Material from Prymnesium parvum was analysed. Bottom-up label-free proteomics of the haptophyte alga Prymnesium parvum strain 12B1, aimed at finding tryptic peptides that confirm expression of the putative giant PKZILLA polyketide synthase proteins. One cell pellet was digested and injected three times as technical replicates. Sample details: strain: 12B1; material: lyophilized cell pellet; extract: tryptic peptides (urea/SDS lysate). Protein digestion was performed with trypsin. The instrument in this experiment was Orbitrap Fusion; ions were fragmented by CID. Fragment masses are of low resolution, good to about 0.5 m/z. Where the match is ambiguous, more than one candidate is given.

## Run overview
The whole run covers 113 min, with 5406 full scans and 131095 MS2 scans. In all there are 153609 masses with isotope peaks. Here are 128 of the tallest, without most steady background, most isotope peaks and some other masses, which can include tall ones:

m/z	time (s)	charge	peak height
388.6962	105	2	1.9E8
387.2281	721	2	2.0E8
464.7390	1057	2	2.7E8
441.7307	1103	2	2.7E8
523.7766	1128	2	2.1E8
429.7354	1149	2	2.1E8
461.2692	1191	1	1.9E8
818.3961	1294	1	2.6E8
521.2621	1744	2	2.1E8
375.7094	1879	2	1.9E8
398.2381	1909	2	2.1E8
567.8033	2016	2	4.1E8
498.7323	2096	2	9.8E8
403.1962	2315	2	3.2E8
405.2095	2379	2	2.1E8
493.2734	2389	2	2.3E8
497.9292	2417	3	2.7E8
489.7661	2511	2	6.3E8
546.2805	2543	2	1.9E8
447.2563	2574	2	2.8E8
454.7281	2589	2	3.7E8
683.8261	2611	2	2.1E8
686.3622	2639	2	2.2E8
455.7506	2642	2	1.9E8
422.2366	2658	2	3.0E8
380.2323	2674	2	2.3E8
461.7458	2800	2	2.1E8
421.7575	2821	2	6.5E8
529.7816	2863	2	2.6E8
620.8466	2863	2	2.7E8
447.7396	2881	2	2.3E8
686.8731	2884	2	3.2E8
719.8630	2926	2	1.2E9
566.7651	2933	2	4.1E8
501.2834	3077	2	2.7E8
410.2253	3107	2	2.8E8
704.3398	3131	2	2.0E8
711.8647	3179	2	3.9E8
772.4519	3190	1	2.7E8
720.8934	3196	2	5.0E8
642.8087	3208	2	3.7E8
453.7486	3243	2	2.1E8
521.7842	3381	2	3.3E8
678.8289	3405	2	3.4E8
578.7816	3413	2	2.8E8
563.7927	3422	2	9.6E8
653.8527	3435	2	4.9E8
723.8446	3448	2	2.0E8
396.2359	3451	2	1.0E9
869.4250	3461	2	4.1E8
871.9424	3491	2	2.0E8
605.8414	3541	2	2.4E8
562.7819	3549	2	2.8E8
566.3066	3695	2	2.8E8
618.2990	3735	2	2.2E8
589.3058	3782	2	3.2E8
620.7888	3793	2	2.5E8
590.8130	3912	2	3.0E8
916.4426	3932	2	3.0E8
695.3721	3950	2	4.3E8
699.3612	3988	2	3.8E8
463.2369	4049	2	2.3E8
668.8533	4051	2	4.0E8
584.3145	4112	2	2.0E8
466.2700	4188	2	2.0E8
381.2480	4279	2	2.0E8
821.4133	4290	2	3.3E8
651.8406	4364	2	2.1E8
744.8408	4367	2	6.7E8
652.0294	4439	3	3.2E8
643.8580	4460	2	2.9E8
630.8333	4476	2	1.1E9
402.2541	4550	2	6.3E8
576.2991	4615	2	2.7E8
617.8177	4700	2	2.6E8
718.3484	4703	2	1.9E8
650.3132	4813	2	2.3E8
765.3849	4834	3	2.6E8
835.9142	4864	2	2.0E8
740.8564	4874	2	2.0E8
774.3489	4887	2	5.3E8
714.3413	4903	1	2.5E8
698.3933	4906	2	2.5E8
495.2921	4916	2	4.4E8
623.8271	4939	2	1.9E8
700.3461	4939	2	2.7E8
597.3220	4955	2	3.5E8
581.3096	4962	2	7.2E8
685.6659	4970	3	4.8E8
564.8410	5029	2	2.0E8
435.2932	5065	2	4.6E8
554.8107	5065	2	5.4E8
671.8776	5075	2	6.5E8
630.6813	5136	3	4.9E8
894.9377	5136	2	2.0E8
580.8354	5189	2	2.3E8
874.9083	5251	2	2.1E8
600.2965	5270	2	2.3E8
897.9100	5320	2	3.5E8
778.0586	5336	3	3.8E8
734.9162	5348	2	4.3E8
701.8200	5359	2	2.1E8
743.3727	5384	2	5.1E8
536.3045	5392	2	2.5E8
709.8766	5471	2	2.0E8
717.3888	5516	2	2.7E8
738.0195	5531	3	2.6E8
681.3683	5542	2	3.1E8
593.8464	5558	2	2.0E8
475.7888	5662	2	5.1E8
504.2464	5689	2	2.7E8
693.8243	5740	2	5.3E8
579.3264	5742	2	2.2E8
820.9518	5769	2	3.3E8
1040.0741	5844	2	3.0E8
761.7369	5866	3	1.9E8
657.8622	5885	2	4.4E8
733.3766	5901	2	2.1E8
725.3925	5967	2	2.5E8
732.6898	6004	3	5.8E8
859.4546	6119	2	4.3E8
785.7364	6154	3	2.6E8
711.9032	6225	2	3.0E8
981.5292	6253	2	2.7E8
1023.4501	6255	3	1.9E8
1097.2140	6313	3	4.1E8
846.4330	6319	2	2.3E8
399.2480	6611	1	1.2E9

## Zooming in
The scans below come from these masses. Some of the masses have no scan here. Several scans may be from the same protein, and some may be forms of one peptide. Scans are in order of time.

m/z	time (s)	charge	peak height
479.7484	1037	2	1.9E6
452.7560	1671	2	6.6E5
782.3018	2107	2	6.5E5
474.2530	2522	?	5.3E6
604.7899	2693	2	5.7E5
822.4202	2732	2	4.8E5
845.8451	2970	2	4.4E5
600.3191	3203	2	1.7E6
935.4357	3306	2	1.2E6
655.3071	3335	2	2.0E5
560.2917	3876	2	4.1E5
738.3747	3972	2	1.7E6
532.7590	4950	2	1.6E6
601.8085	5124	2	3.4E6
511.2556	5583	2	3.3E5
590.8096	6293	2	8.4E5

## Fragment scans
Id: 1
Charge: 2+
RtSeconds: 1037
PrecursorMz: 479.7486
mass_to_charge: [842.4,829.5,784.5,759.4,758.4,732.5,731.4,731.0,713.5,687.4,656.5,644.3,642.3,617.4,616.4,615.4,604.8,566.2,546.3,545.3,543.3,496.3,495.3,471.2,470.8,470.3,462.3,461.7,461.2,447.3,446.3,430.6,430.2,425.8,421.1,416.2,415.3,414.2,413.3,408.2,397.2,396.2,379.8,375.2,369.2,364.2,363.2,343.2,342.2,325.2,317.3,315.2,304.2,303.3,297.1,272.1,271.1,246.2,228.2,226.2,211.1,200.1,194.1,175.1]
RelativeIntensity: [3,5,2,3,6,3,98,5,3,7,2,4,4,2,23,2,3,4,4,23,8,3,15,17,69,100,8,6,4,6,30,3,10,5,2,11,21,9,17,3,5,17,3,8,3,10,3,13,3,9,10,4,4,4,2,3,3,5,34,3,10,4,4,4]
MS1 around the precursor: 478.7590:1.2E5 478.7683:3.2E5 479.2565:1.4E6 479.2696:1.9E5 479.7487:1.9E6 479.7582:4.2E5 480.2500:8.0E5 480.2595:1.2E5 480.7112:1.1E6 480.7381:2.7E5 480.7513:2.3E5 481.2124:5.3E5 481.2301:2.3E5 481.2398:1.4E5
Fragment assignments: 175.1 = y1 +R, 246.2 = y2 +A, 317.3 = y3 +A, 545.3 = y5 +EV, 616.4 = y6 +A, 731.4 = y7 +D, 430.2 = y8++ +Q, 228.2 = b2 +VQ, 343.2 = b3 +D, 543.3 = b5 +AE, 642.3 = b6 +V, 784.5 = b8 +AA, 842.4 = y8-NH3, 211.1 = b2-NH3, 325.2 = b3-H2O, 396.2 = b4-H2O, 315.2 = a3, 470.3 = p-H2O++, 546.3 = y5 iso1, 617.4 = y6 iso1, 732.5 = y7 iso1
Sequence: VQDAEVAAR, 0.99
Source protein: SHSP domain-containing protein (AB1Y20_009361, A0AB34K1U6)

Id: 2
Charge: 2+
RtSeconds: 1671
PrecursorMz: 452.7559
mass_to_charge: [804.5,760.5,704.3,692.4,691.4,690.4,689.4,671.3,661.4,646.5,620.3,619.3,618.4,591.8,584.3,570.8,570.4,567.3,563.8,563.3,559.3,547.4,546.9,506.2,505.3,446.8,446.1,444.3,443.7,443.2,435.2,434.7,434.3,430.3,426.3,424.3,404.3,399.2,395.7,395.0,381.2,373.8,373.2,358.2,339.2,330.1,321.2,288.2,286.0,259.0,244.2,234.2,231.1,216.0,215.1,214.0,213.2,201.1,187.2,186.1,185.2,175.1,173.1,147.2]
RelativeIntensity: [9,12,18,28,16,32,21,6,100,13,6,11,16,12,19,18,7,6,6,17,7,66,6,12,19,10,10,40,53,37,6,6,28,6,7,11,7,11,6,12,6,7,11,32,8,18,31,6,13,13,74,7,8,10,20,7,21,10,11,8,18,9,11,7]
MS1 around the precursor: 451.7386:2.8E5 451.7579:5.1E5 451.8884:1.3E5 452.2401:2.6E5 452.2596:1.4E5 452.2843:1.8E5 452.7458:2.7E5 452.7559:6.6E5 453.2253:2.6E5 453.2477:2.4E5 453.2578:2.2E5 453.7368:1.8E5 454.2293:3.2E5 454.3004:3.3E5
Fragment assignments: 147.2 = y1 +K, 234.2 = y2 +S, 321.2 = y3 +S, 434.3 = y4 +L, 547.4 = y5 +I, 646.5 = y6 +V, 760.5 = y7 +N, 259.0 = b3 +SGN, 358.2 = b4 +V, 584.3 = b6 +IL, 671.3 = b7 +S, 567.3 = b6-NH3, 231.1 = a3, 443.7 = p-H2O++
Sequence: SGNVILSSK, 0.98
Source protein: H(+)-exporting diphosphatase (AB1Y20_021590, A0AB34JM15)

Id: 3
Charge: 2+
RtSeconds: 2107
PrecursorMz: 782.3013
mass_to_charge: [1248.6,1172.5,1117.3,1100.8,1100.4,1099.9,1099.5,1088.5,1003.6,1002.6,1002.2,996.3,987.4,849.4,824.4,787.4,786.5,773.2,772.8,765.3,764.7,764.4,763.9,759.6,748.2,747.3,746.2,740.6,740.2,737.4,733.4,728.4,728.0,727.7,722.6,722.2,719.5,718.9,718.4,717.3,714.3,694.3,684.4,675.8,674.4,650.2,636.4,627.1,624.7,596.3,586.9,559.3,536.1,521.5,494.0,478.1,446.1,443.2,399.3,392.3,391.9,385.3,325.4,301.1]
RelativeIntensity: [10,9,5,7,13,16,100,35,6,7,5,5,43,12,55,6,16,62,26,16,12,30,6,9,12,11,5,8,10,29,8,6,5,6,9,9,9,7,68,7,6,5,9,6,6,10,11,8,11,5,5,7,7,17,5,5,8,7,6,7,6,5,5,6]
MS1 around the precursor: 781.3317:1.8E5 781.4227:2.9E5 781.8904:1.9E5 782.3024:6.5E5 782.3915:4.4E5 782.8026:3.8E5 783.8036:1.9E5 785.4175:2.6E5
Fragment assignments: 392.3 = y3 +GC[Carbamidomethyl]R, 650.2 = y5 +EE, 737.4 = y6 +S, 824.4 = y7 +S, 987.4 = y8 +Y, 1088.5 = y9 +T, 1248.6 = y10 +C[Carbamidomethyl], 624.7 = y10++, 740.2 = b6, 1172.5 = b10, 559.3 = b5-H2O, 773.2 = p-H2O++
Sequence: IDSC[Carbamidomethyl]TYSSEEGC[Carbamidomethyl]R, 0.99
Source protein: EGF-like domain-containing protein (AB1Y20_000135, A0AB34K4H1)

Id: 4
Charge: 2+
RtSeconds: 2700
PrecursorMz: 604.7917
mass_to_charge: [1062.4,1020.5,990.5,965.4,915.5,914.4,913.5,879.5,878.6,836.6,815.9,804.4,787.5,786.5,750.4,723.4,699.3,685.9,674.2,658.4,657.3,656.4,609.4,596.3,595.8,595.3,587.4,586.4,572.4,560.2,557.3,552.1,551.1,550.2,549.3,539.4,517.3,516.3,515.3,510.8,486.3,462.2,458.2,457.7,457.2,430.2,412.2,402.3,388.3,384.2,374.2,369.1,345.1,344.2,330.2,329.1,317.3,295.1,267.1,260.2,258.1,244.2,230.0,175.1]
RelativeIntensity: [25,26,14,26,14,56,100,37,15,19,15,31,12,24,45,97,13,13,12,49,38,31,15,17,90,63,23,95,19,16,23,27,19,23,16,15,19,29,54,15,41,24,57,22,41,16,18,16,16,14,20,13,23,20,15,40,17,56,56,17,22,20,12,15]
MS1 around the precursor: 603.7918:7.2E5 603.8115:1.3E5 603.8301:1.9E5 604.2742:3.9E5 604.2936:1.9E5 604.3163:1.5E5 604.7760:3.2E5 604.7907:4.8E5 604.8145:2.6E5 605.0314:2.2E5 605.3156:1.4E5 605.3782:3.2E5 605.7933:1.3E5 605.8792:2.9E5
Fragment assignments: 317.3 = y3 +VAK, 430.2 = y4 +L, 295.1 = y6++ +SA, 804.4 = y8 +SE, 1020.5 = y10 +SE, 510.8 = y10++, 1062.4 = b11, 412.2 = y4-H2O, 786.5 = y8-H2O, 258.1 = b3-H2O, 595.8 = p-H2O++, 787.5 = y8-H2O iso1
Sequence: GMSESESALVAK, 0.98
Source protein: Non-specific serine/threonine protein kinase (AB1Y20_022186, A0AB34JIL3)

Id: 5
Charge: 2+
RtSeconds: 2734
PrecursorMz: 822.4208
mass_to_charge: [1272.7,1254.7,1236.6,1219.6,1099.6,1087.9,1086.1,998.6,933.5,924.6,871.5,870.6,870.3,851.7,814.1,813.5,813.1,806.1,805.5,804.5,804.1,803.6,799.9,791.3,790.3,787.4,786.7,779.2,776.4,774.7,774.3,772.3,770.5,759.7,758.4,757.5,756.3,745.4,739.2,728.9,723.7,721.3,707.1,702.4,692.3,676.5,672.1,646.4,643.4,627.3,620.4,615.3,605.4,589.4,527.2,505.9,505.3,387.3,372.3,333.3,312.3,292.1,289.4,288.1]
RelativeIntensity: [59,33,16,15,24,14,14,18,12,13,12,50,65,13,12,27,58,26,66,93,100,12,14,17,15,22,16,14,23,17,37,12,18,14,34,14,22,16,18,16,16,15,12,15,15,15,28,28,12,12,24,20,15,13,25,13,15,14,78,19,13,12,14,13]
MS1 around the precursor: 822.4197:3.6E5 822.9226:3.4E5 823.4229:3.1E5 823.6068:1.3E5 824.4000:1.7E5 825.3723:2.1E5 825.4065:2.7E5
Fragment assignments: 372.3 = y3 +PQK, 615.3 = y6 +GSV, 702.4 = y7 +S, 387.3 = y8++ +A, 870.3 = y9 +P, 998.6 = y10 +Q, 1099.6 = y11 +T, 646.4 = b6, 774.3 = b7 +Q, 1272.7 = b13, 527.2 = b5-H2O, 924.6 = b9-H2O, 1254.7 = b13-H2O, 288.1 = a3, 813.1 = p-H2O++
Sequence: MAITQTQPASGSVPQK, 0.99
Source protein: Non-specific serine/threonine protein kinase (AB1Y20_022186, A0AB34JIL3)

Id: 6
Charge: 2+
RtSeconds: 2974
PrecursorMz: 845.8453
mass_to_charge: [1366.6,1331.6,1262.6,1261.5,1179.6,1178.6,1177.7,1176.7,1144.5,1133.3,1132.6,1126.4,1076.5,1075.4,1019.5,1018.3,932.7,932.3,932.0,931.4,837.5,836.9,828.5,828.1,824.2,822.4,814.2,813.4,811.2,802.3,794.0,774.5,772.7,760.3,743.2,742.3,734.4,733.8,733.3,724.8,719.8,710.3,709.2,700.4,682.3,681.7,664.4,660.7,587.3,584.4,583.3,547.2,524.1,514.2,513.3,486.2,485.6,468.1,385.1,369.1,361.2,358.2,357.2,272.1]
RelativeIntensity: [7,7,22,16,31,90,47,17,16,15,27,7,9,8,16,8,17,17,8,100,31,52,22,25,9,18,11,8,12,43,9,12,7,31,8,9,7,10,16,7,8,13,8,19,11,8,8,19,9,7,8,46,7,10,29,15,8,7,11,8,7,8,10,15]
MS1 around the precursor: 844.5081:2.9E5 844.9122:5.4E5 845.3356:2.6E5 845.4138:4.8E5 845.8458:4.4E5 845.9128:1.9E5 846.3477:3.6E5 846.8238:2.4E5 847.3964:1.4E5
Fragment assignments: 361.2 = y3 +ADR, 547.2 = y4 +W, 733.3 = y6 +GE, 931.4 = y8 +PT, 1075.4 = y10 +GS, 1132.6 = y11 +G, 1261.5 = y12 +E, 760.3 = b8, 1144.5 = b12, 272.1 = y2-H2O, 742.3 = b8-H2O, 1126.4 = b12-H2O, 836.9 = p-H2O++
Sequence: ANDEEGGSPTGEWADR, 0.99
Source protein: EGF-like domain-containing protein (AB1Y20_000135, A0AB34K4H1)

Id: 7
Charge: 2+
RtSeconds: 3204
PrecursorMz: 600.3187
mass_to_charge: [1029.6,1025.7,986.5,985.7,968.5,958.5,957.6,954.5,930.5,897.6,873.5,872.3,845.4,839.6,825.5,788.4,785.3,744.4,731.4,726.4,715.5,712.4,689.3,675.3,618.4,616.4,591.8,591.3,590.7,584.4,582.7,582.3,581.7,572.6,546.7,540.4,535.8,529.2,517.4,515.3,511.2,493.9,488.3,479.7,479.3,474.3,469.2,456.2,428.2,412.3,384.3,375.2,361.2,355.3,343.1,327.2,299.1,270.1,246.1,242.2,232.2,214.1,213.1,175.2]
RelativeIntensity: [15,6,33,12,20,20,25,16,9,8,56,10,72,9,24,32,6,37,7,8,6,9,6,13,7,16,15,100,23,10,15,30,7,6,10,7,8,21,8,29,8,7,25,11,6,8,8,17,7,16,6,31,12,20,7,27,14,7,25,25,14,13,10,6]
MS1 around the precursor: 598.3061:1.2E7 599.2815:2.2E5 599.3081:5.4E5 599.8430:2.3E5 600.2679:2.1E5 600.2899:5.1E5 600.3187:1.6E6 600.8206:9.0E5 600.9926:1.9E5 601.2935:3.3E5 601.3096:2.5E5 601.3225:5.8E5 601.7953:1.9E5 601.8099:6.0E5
Fragment assignments: 175.2 = y1 +R, 246.1 = y2 +A, 375.2 = y3 +E, 488.3 = y4 +L, 616.4 = y5 +Q, 744.4 = y6 +Q, 873.5 = y7 +E, 986.5 = y8 +L, 493.9 = y8++, 529.2 = y9++ +A, 214.1 = b3 +AAA, 327.2 = b4 +L, 456.2 = b5 +E, 584.4 = b6 +Q, 712.4 = b7 +Q, 825.5 = b8 +L, 954.5 = b9 +E, 726.4 = y6-H2O, 968.5 = y8-H2O, 299.1 = a4, 591.3 = p-H2O++
Sequence: AAALEQQLEAR, 0.99
Source protein: EGF-like domain-containing protein (AB1Y20_000135, A0AB34K4H1)

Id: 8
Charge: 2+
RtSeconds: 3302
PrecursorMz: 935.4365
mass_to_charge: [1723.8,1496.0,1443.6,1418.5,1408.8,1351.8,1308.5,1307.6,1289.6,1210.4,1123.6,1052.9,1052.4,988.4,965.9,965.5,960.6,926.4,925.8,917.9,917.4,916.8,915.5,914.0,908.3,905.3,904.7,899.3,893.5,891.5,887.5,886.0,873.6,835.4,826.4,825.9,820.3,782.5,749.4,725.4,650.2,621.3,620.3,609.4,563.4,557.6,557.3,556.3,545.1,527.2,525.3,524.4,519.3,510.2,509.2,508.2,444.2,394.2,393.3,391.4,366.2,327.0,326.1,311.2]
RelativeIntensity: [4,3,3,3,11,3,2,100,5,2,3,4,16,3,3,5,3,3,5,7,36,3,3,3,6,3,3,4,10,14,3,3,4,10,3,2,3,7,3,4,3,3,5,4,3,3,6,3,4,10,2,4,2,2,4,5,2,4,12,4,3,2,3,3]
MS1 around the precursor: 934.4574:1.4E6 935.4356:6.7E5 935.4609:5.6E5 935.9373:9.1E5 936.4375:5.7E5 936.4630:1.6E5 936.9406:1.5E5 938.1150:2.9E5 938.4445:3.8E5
Fragment assignments: 391.4 = y3 +MLK, 519.3 = y4 +Q, 620.3 = y5 +T, 749.4 = y6 +E, 965.5 = y8 +SE, 1052.4 = y9 +S, 527.2 = y9++, 1123.6 = y10 +A, 1210.4 = y11 +S, 1307.6 = y12 +P, 1408.8 = y13 +T, 835.4 = y16++ +SSS, 886.0 = y17++ +T, 563.4 = b6, 905.3 = b10, 1723.8 = b17, 1289.6 = y12-H2O, 444.2 = b5-H2O, 545.1 = b6-H2O, 887.5 = b10-H2O, 621.3 = y5 iso1, 1308.5 = y12 iso1
Sequence: VTSSSTPSASSEETQMLK, 0.99
Source protein: SHSP domain-containing protein (AB1Y20_009361, A0AB34K1U6)

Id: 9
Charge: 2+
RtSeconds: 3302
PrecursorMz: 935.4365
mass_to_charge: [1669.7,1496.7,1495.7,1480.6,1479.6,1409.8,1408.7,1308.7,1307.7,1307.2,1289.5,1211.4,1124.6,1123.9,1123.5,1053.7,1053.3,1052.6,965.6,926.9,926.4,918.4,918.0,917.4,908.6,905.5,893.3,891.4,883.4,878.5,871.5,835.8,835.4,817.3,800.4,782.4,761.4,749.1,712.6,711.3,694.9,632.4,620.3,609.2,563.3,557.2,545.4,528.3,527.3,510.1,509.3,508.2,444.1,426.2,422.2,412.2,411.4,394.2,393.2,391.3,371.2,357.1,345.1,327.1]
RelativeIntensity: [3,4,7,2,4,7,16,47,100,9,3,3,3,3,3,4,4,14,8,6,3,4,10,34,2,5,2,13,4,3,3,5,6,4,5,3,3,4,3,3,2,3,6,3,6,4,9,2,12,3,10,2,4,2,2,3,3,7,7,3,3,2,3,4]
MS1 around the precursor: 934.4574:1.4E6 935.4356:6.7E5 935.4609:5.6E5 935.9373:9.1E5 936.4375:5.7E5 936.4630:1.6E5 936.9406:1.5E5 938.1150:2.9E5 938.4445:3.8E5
The same precursor as scan 8 and at about the same time. The peaks in common include scan 8's b10, y3, y5, y8, y9, y10, y12 and y13.
Fragment assignments: 391.3 = y3 +MLK, 620.3 = y5 +TQ, 878.5 = y7 +EE, 965.6 = y8 +S, 1052.6 = y9 +S, 1123.5 = y10 +A, 1307.7 = y12 +PS, 1408.7 = y13 +T, 1495.7 = y14 +S, 1669.7 = y16 +SS, 563.3 = b6, 905.5 = b10, 1479.6 = b15, 357.1 = b4-H2O, 545.4 = b6-H2O, 800.4 = b9-H2O, 632.4 = a7, 926.4 = p-H2O++, 1308.7 = y12 iso1, 1409.8 = y13 iso1, 1480.6 = b15 iso1, 1496.7 = y14 iso1
Sequence: VTSSSTPSASSEETQMLK, 0.99
Source protein: SHSP domain-containing protein (AB1Y20_009361, A0AB34K1U6)

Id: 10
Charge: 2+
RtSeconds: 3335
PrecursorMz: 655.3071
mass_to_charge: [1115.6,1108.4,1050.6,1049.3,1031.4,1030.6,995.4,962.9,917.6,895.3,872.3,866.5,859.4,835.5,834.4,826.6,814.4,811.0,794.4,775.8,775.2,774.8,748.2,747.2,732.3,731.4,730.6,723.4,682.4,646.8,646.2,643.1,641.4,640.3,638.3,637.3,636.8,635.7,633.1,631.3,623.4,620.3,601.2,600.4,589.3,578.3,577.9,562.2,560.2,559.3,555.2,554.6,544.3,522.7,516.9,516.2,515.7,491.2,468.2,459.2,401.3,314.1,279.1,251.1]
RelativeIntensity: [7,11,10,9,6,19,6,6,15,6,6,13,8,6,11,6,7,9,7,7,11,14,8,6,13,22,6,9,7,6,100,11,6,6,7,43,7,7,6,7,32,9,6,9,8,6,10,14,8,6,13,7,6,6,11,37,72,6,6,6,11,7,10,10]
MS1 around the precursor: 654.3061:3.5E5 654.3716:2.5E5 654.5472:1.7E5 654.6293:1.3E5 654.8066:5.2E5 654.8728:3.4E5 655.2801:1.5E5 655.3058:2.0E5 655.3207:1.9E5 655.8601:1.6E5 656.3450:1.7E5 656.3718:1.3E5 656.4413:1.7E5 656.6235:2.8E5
Fragment assignments: nothing assigned
Sequence: unassigned

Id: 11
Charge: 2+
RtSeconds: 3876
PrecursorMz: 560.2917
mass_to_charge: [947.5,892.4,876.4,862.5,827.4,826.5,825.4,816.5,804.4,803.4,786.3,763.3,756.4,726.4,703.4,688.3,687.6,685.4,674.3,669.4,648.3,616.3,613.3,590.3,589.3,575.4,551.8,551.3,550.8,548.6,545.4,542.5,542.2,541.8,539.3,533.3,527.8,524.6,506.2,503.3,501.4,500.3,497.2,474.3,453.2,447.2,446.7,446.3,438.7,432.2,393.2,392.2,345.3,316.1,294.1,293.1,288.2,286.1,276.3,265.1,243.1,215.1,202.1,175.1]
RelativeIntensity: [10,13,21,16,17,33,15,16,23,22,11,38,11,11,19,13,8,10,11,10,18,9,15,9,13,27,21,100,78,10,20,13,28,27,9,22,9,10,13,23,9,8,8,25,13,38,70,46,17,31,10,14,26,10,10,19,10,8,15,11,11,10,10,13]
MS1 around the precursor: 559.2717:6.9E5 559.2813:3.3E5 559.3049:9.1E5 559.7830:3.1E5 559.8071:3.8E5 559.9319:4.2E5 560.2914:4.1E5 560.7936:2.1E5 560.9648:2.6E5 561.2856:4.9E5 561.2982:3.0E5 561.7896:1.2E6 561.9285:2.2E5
Fragment assignments: 175.1 = y1 +R, 446.3 = y4 +GLT, 575.4 = y5 +E, 288.2 = y5++, 688.3 = y6 +L, 816.5 = y7 +Q, 947.5 = y8 +M, 474.3 = y8++, 432.2 = b4, 545.4 = b5 +L, 674.3 = b6 +E, 286.1 = b3-H2O, 826.5 = b8-H2O, 276.3 = y2 or a3, 551.3 = p-H2O++
Sequence: ATMQLEGLTR, 0.99
Source protein: EGF-like domain-containing protein (AB1Y20_000135, A0AB34K4H1)

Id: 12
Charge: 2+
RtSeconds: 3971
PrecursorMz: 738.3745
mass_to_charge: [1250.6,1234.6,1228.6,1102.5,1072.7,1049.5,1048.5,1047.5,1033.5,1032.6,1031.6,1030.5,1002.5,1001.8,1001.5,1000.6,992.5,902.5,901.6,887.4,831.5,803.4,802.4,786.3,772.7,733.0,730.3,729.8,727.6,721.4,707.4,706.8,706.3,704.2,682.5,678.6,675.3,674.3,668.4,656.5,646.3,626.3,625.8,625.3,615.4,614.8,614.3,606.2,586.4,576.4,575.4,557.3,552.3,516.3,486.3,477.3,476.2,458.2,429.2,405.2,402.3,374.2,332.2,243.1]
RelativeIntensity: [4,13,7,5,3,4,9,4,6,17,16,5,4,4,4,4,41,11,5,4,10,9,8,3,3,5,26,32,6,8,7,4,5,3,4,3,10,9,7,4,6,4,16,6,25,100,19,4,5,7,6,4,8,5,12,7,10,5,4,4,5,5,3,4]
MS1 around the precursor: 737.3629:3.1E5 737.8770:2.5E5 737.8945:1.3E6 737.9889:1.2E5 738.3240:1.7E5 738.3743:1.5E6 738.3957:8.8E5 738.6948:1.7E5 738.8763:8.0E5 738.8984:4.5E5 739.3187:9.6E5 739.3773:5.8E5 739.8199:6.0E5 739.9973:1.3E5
Fragment assignments: 405.2 = y3 +DDR, 476.2 = y4 +A, 614.8 = y11++, 1000.6 = b9, 458.2 = y4-H2O, 429.2 = b4-H2O, 646.3 = a6, 674.3 = y6 or b6, 729.8 = p-H2O++, 730.3 = p-NH3++
Sequence: FTPTQVQVVADDR, 0.90
Source protein: Uncharacterized protein (AB1Y20_002256, A0AB34J8F7)

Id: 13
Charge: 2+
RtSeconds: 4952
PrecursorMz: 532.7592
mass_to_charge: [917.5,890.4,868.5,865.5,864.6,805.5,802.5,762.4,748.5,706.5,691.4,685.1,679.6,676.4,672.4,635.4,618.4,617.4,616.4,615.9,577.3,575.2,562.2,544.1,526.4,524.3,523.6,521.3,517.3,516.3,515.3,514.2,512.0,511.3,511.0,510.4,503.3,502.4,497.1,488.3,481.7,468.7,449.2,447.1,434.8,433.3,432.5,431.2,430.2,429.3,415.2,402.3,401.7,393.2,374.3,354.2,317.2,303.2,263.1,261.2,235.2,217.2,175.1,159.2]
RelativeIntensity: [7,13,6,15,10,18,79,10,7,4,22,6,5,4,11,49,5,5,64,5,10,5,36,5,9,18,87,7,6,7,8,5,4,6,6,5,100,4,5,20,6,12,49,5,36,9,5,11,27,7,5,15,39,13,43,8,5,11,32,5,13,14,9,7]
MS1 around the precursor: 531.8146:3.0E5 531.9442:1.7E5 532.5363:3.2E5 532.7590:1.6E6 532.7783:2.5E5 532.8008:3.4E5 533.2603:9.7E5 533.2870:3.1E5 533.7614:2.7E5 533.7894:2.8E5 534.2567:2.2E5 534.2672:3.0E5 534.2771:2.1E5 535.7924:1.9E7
Fragment assignments: 175.1 = y1 +R, 303.2 = y2 +Q, 374.3 = y3 +A, 503.3 = y4 +E, 616.4 = y5 +L, 802.5 = y6 +W, 401.7 = y6++, 917.5 = y7 +D, 263.1 = b2 +FD, 449.2 = b3 +W, 562.2 = b4 +L, 691.4 = b5 +E, 762.4 = b6 +A, 890.4 = b7 +Q, 235.2 = a2, 523.6 = p-H2O++, 159.2 = Imm-W, 617.4 = y5 iso1
Sequence: FDWLEAQR, 0.99
Source protein: Plastid lipid-associated protein/fibrillin conserved domain-containing protein (AB1Y20_016017, A0AB34K1W7)

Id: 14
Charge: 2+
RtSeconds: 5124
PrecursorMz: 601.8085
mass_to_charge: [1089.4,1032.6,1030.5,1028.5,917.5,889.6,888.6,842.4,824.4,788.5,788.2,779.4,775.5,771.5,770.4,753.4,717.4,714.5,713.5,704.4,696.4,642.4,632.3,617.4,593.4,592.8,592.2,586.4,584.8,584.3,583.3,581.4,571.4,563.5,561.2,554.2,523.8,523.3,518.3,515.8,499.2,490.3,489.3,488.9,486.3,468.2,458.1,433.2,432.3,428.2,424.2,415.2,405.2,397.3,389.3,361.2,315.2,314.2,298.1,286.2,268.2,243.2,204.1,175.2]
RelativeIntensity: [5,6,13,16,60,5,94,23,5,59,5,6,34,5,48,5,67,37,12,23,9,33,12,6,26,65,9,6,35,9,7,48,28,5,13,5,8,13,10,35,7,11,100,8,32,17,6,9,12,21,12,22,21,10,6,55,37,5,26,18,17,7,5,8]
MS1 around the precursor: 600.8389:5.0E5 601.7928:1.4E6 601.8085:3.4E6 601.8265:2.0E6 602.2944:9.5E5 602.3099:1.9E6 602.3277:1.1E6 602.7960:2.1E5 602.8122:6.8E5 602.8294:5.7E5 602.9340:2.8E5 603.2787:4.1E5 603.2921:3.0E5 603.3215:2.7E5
Fragment assignments: 175.2 = y1 +R, 361.2 = y2 +W, 432.3 = y3 +A, 489.3 = y4 +G, 717.4 = y6 +LD, 788.5 = y7 +A, 917.5 = y8 +E, 1030.5 = y9 +L, 515.8 = y9++, 286.2 = b3 +ATL, 415.2 = b4 +E, 486.3 = b5 +A, 714.5 = b7 +LD, 842.4 = b9 +GA, 1028.5 = b10 +W, 586.4 = y5-H2O, 268.2 = b3-H2O, 397.3 = b4-H2O, 468.2 = b5-H2O, 581.4 = b6-H2O, 696.4 = b7-H2O, 753.4 = b8-H2O, 824.4 = b9-H2O, 571.4 = a6, 592.8 = p-H2O++, 490.3 = y4 iso1
Sequence: ATLEALDGAWR, 0.99
Source protein: Plastid lipid-associated protein/fibrillin conserved domain-containing protein (AB1Y20_016017, A0AB34K1W7)

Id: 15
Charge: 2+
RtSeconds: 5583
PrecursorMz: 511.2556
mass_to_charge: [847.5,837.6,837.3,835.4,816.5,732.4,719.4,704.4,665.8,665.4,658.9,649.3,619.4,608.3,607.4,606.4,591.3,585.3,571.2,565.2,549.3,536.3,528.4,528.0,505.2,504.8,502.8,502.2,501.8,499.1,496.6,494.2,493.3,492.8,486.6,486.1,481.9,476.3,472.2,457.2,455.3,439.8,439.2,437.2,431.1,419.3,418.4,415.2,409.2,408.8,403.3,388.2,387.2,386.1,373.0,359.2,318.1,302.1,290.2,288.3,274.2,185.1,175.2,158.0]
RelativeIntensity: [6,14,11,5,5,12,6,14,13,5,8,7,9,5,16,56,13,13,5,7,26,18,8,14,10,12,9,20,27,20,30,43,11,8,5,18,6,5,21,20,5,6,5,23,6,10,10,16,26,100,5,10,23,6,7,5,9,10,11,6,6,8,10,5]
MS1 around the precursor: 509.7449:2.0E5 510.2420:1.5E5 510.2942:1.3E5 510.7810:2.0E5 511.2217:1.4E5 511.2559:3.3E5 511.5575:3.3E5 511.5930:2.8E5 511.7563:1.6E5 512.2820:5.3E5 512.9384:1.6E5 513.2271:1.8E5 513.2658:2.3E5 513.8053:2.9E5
Fragment assignments: 175.2 = y1 +R, 290.2 = y2 +D, 437.2 = y3 +F, 536.3 = y4 +V, 649.3 = y5 +L, 835.4 = y6 +W, 418.4 = y6++, 373.0 = b3 +GEW, 486.1 = b4 +L, 585.3 = b5 +V, 732.4 = b6 +F, 847.5 = b7 +D, 704.4 = a6, 502.2 = p-H2O++
Sequence: GEWLVFDR, 0.99
Source protein: EGF-like domain-containing protein (AB1Y20_000135, A0AB34K4H1)

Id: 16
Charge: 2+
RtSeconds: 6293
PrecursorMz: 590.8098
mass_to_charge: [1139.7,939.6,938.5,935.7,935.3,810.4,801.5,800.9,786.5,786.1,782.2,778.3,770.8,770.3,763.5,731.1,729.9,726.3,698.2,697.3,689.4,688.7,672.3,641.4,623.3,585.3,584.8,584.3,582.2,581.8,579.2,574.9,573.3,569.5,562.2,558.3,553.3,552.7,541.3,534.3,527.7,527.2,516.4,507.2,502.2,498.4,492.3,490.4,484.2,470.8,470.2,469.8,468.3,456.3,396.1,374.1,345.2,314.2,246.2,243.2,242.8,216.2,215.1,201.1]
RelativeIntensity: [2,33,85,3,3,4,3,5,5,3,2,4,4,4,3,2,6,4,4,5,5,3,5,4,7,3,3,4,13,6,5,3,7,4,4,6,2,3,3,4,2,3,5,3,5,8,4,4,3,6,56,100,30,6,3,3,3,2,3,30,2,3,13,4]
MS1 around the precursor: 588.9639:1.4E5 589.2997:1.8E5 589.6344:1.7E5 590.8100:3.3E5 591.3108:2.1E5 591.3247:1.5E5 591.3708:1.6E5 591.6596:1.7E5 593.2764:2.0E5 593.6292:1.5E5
Fragment assignments: 345.2 = y3 +GLR, 492.3 = y4 +F, 623.3 = y5 +M, 938.5 = y8 +PAF, 469.8 = y8++, 534.3 = y9++ +E, 243.2 = b2 +IE, 558.3 = b5 +PAF, 689.4 = b6 +M, 215.1 = a2, 581.8 = p-H2O++, 939.6 = y8 iso1
Sequence: IEPAFMFGLR, 0.99
Source protein: Non-specific serine/threonine protein kinase (AB1Y20_022186, A0AB34JIL3)

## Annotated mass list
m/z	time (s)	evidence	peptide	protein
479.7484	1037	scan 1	VQDAEVAAR	SHSP domain-containing protein (A0AB34K1U6)
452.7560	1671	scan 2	SGNVILSSK	H(+)-exporting diphosphatase (A0AB34JM15)
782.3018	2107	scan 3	IDSC[Carbamidomethyl]TYSSEEGC[Carbamidomethyl]R	EGF-like domain-containing protein (A0AB34K4H1)
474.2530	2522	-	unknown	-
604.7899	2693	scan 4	GMSESESALVAK	Non-specific serine/threonine protein kinase (A0AB34JIL3)
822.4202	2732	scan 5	MAITQTQPASGSVPQK	Non-specific serine/threonine protein kinase (A0AB34JIL3)
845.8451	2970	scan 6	ANDEEGGSPTGEWADR	EGF-like domain-containing protein (A0AB34K4H1)
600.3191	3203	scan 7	AAALEQQLEAR	EGF-like domain-containing protein (A0AB34K4H1)
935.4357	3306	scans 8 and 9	VTSSSTPSASSEETQMLK	SHSP domain-containing protein (A0AB34K1U6)
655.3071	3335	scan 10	unknown	-
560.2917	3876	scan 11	ATMQLEGLTR	EGF-like domain-containing protein (A0AB34K4H1)
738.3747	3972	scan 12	FTPTQVQVVADDR	Uncharacterized protein (A0AB34J8F7)
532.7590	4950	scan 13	FDWLEAQR	Plastid lipid-associated protein/fibrillin conserved domain-containing protein (A0AB34K1W7)
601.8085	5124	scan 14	ATLEALDGAWR	Plastid lipid-associated protein/fibrillin conserved domain-containing protein (A0AB34K1W7)
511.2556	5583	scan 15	GEWLVFDR	EGF-like domain-containing protein (A0AB34K4H1)
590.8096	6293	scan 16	IEPAFMFGLR	Non-specific serine/threonine protein kinase (A0AB34JIL3)

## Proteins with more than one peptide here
- Scans 1, 8 and 9: 2 peptides of SHSP domain-containing protein (AB1Y20_009361, A0AB34K1U6). These scans cover residues 187-204 and 227-235 of its 298 residues.
- Scans 3, 6, 7, 11 and 15: 5 peptides of EGF-like domain-containing protein (AB1Y20_000135, A0AB34K4H1). These scans cover residues 727-737, 1058-1073, 1900-1907, 2467-2479 and 2527-2536 of its 2720 residues.
- Scans 4, 5 and 16: 3 peptides of Non-specific serine/threonine protein kinase (AB1Y20_022186, A0AB34JIL3). These scans cover residues 666-693 and 2174-2183 of its 3615 residues.
- Scans 13 and 14: 2 peptides of Plastid lipid-associated protein/fibrillin conserved domain-containing protein (AB1Y20_016017, A0AB34K1W7). These scans cover residues 97-107 and 161-168 of its 245 residues.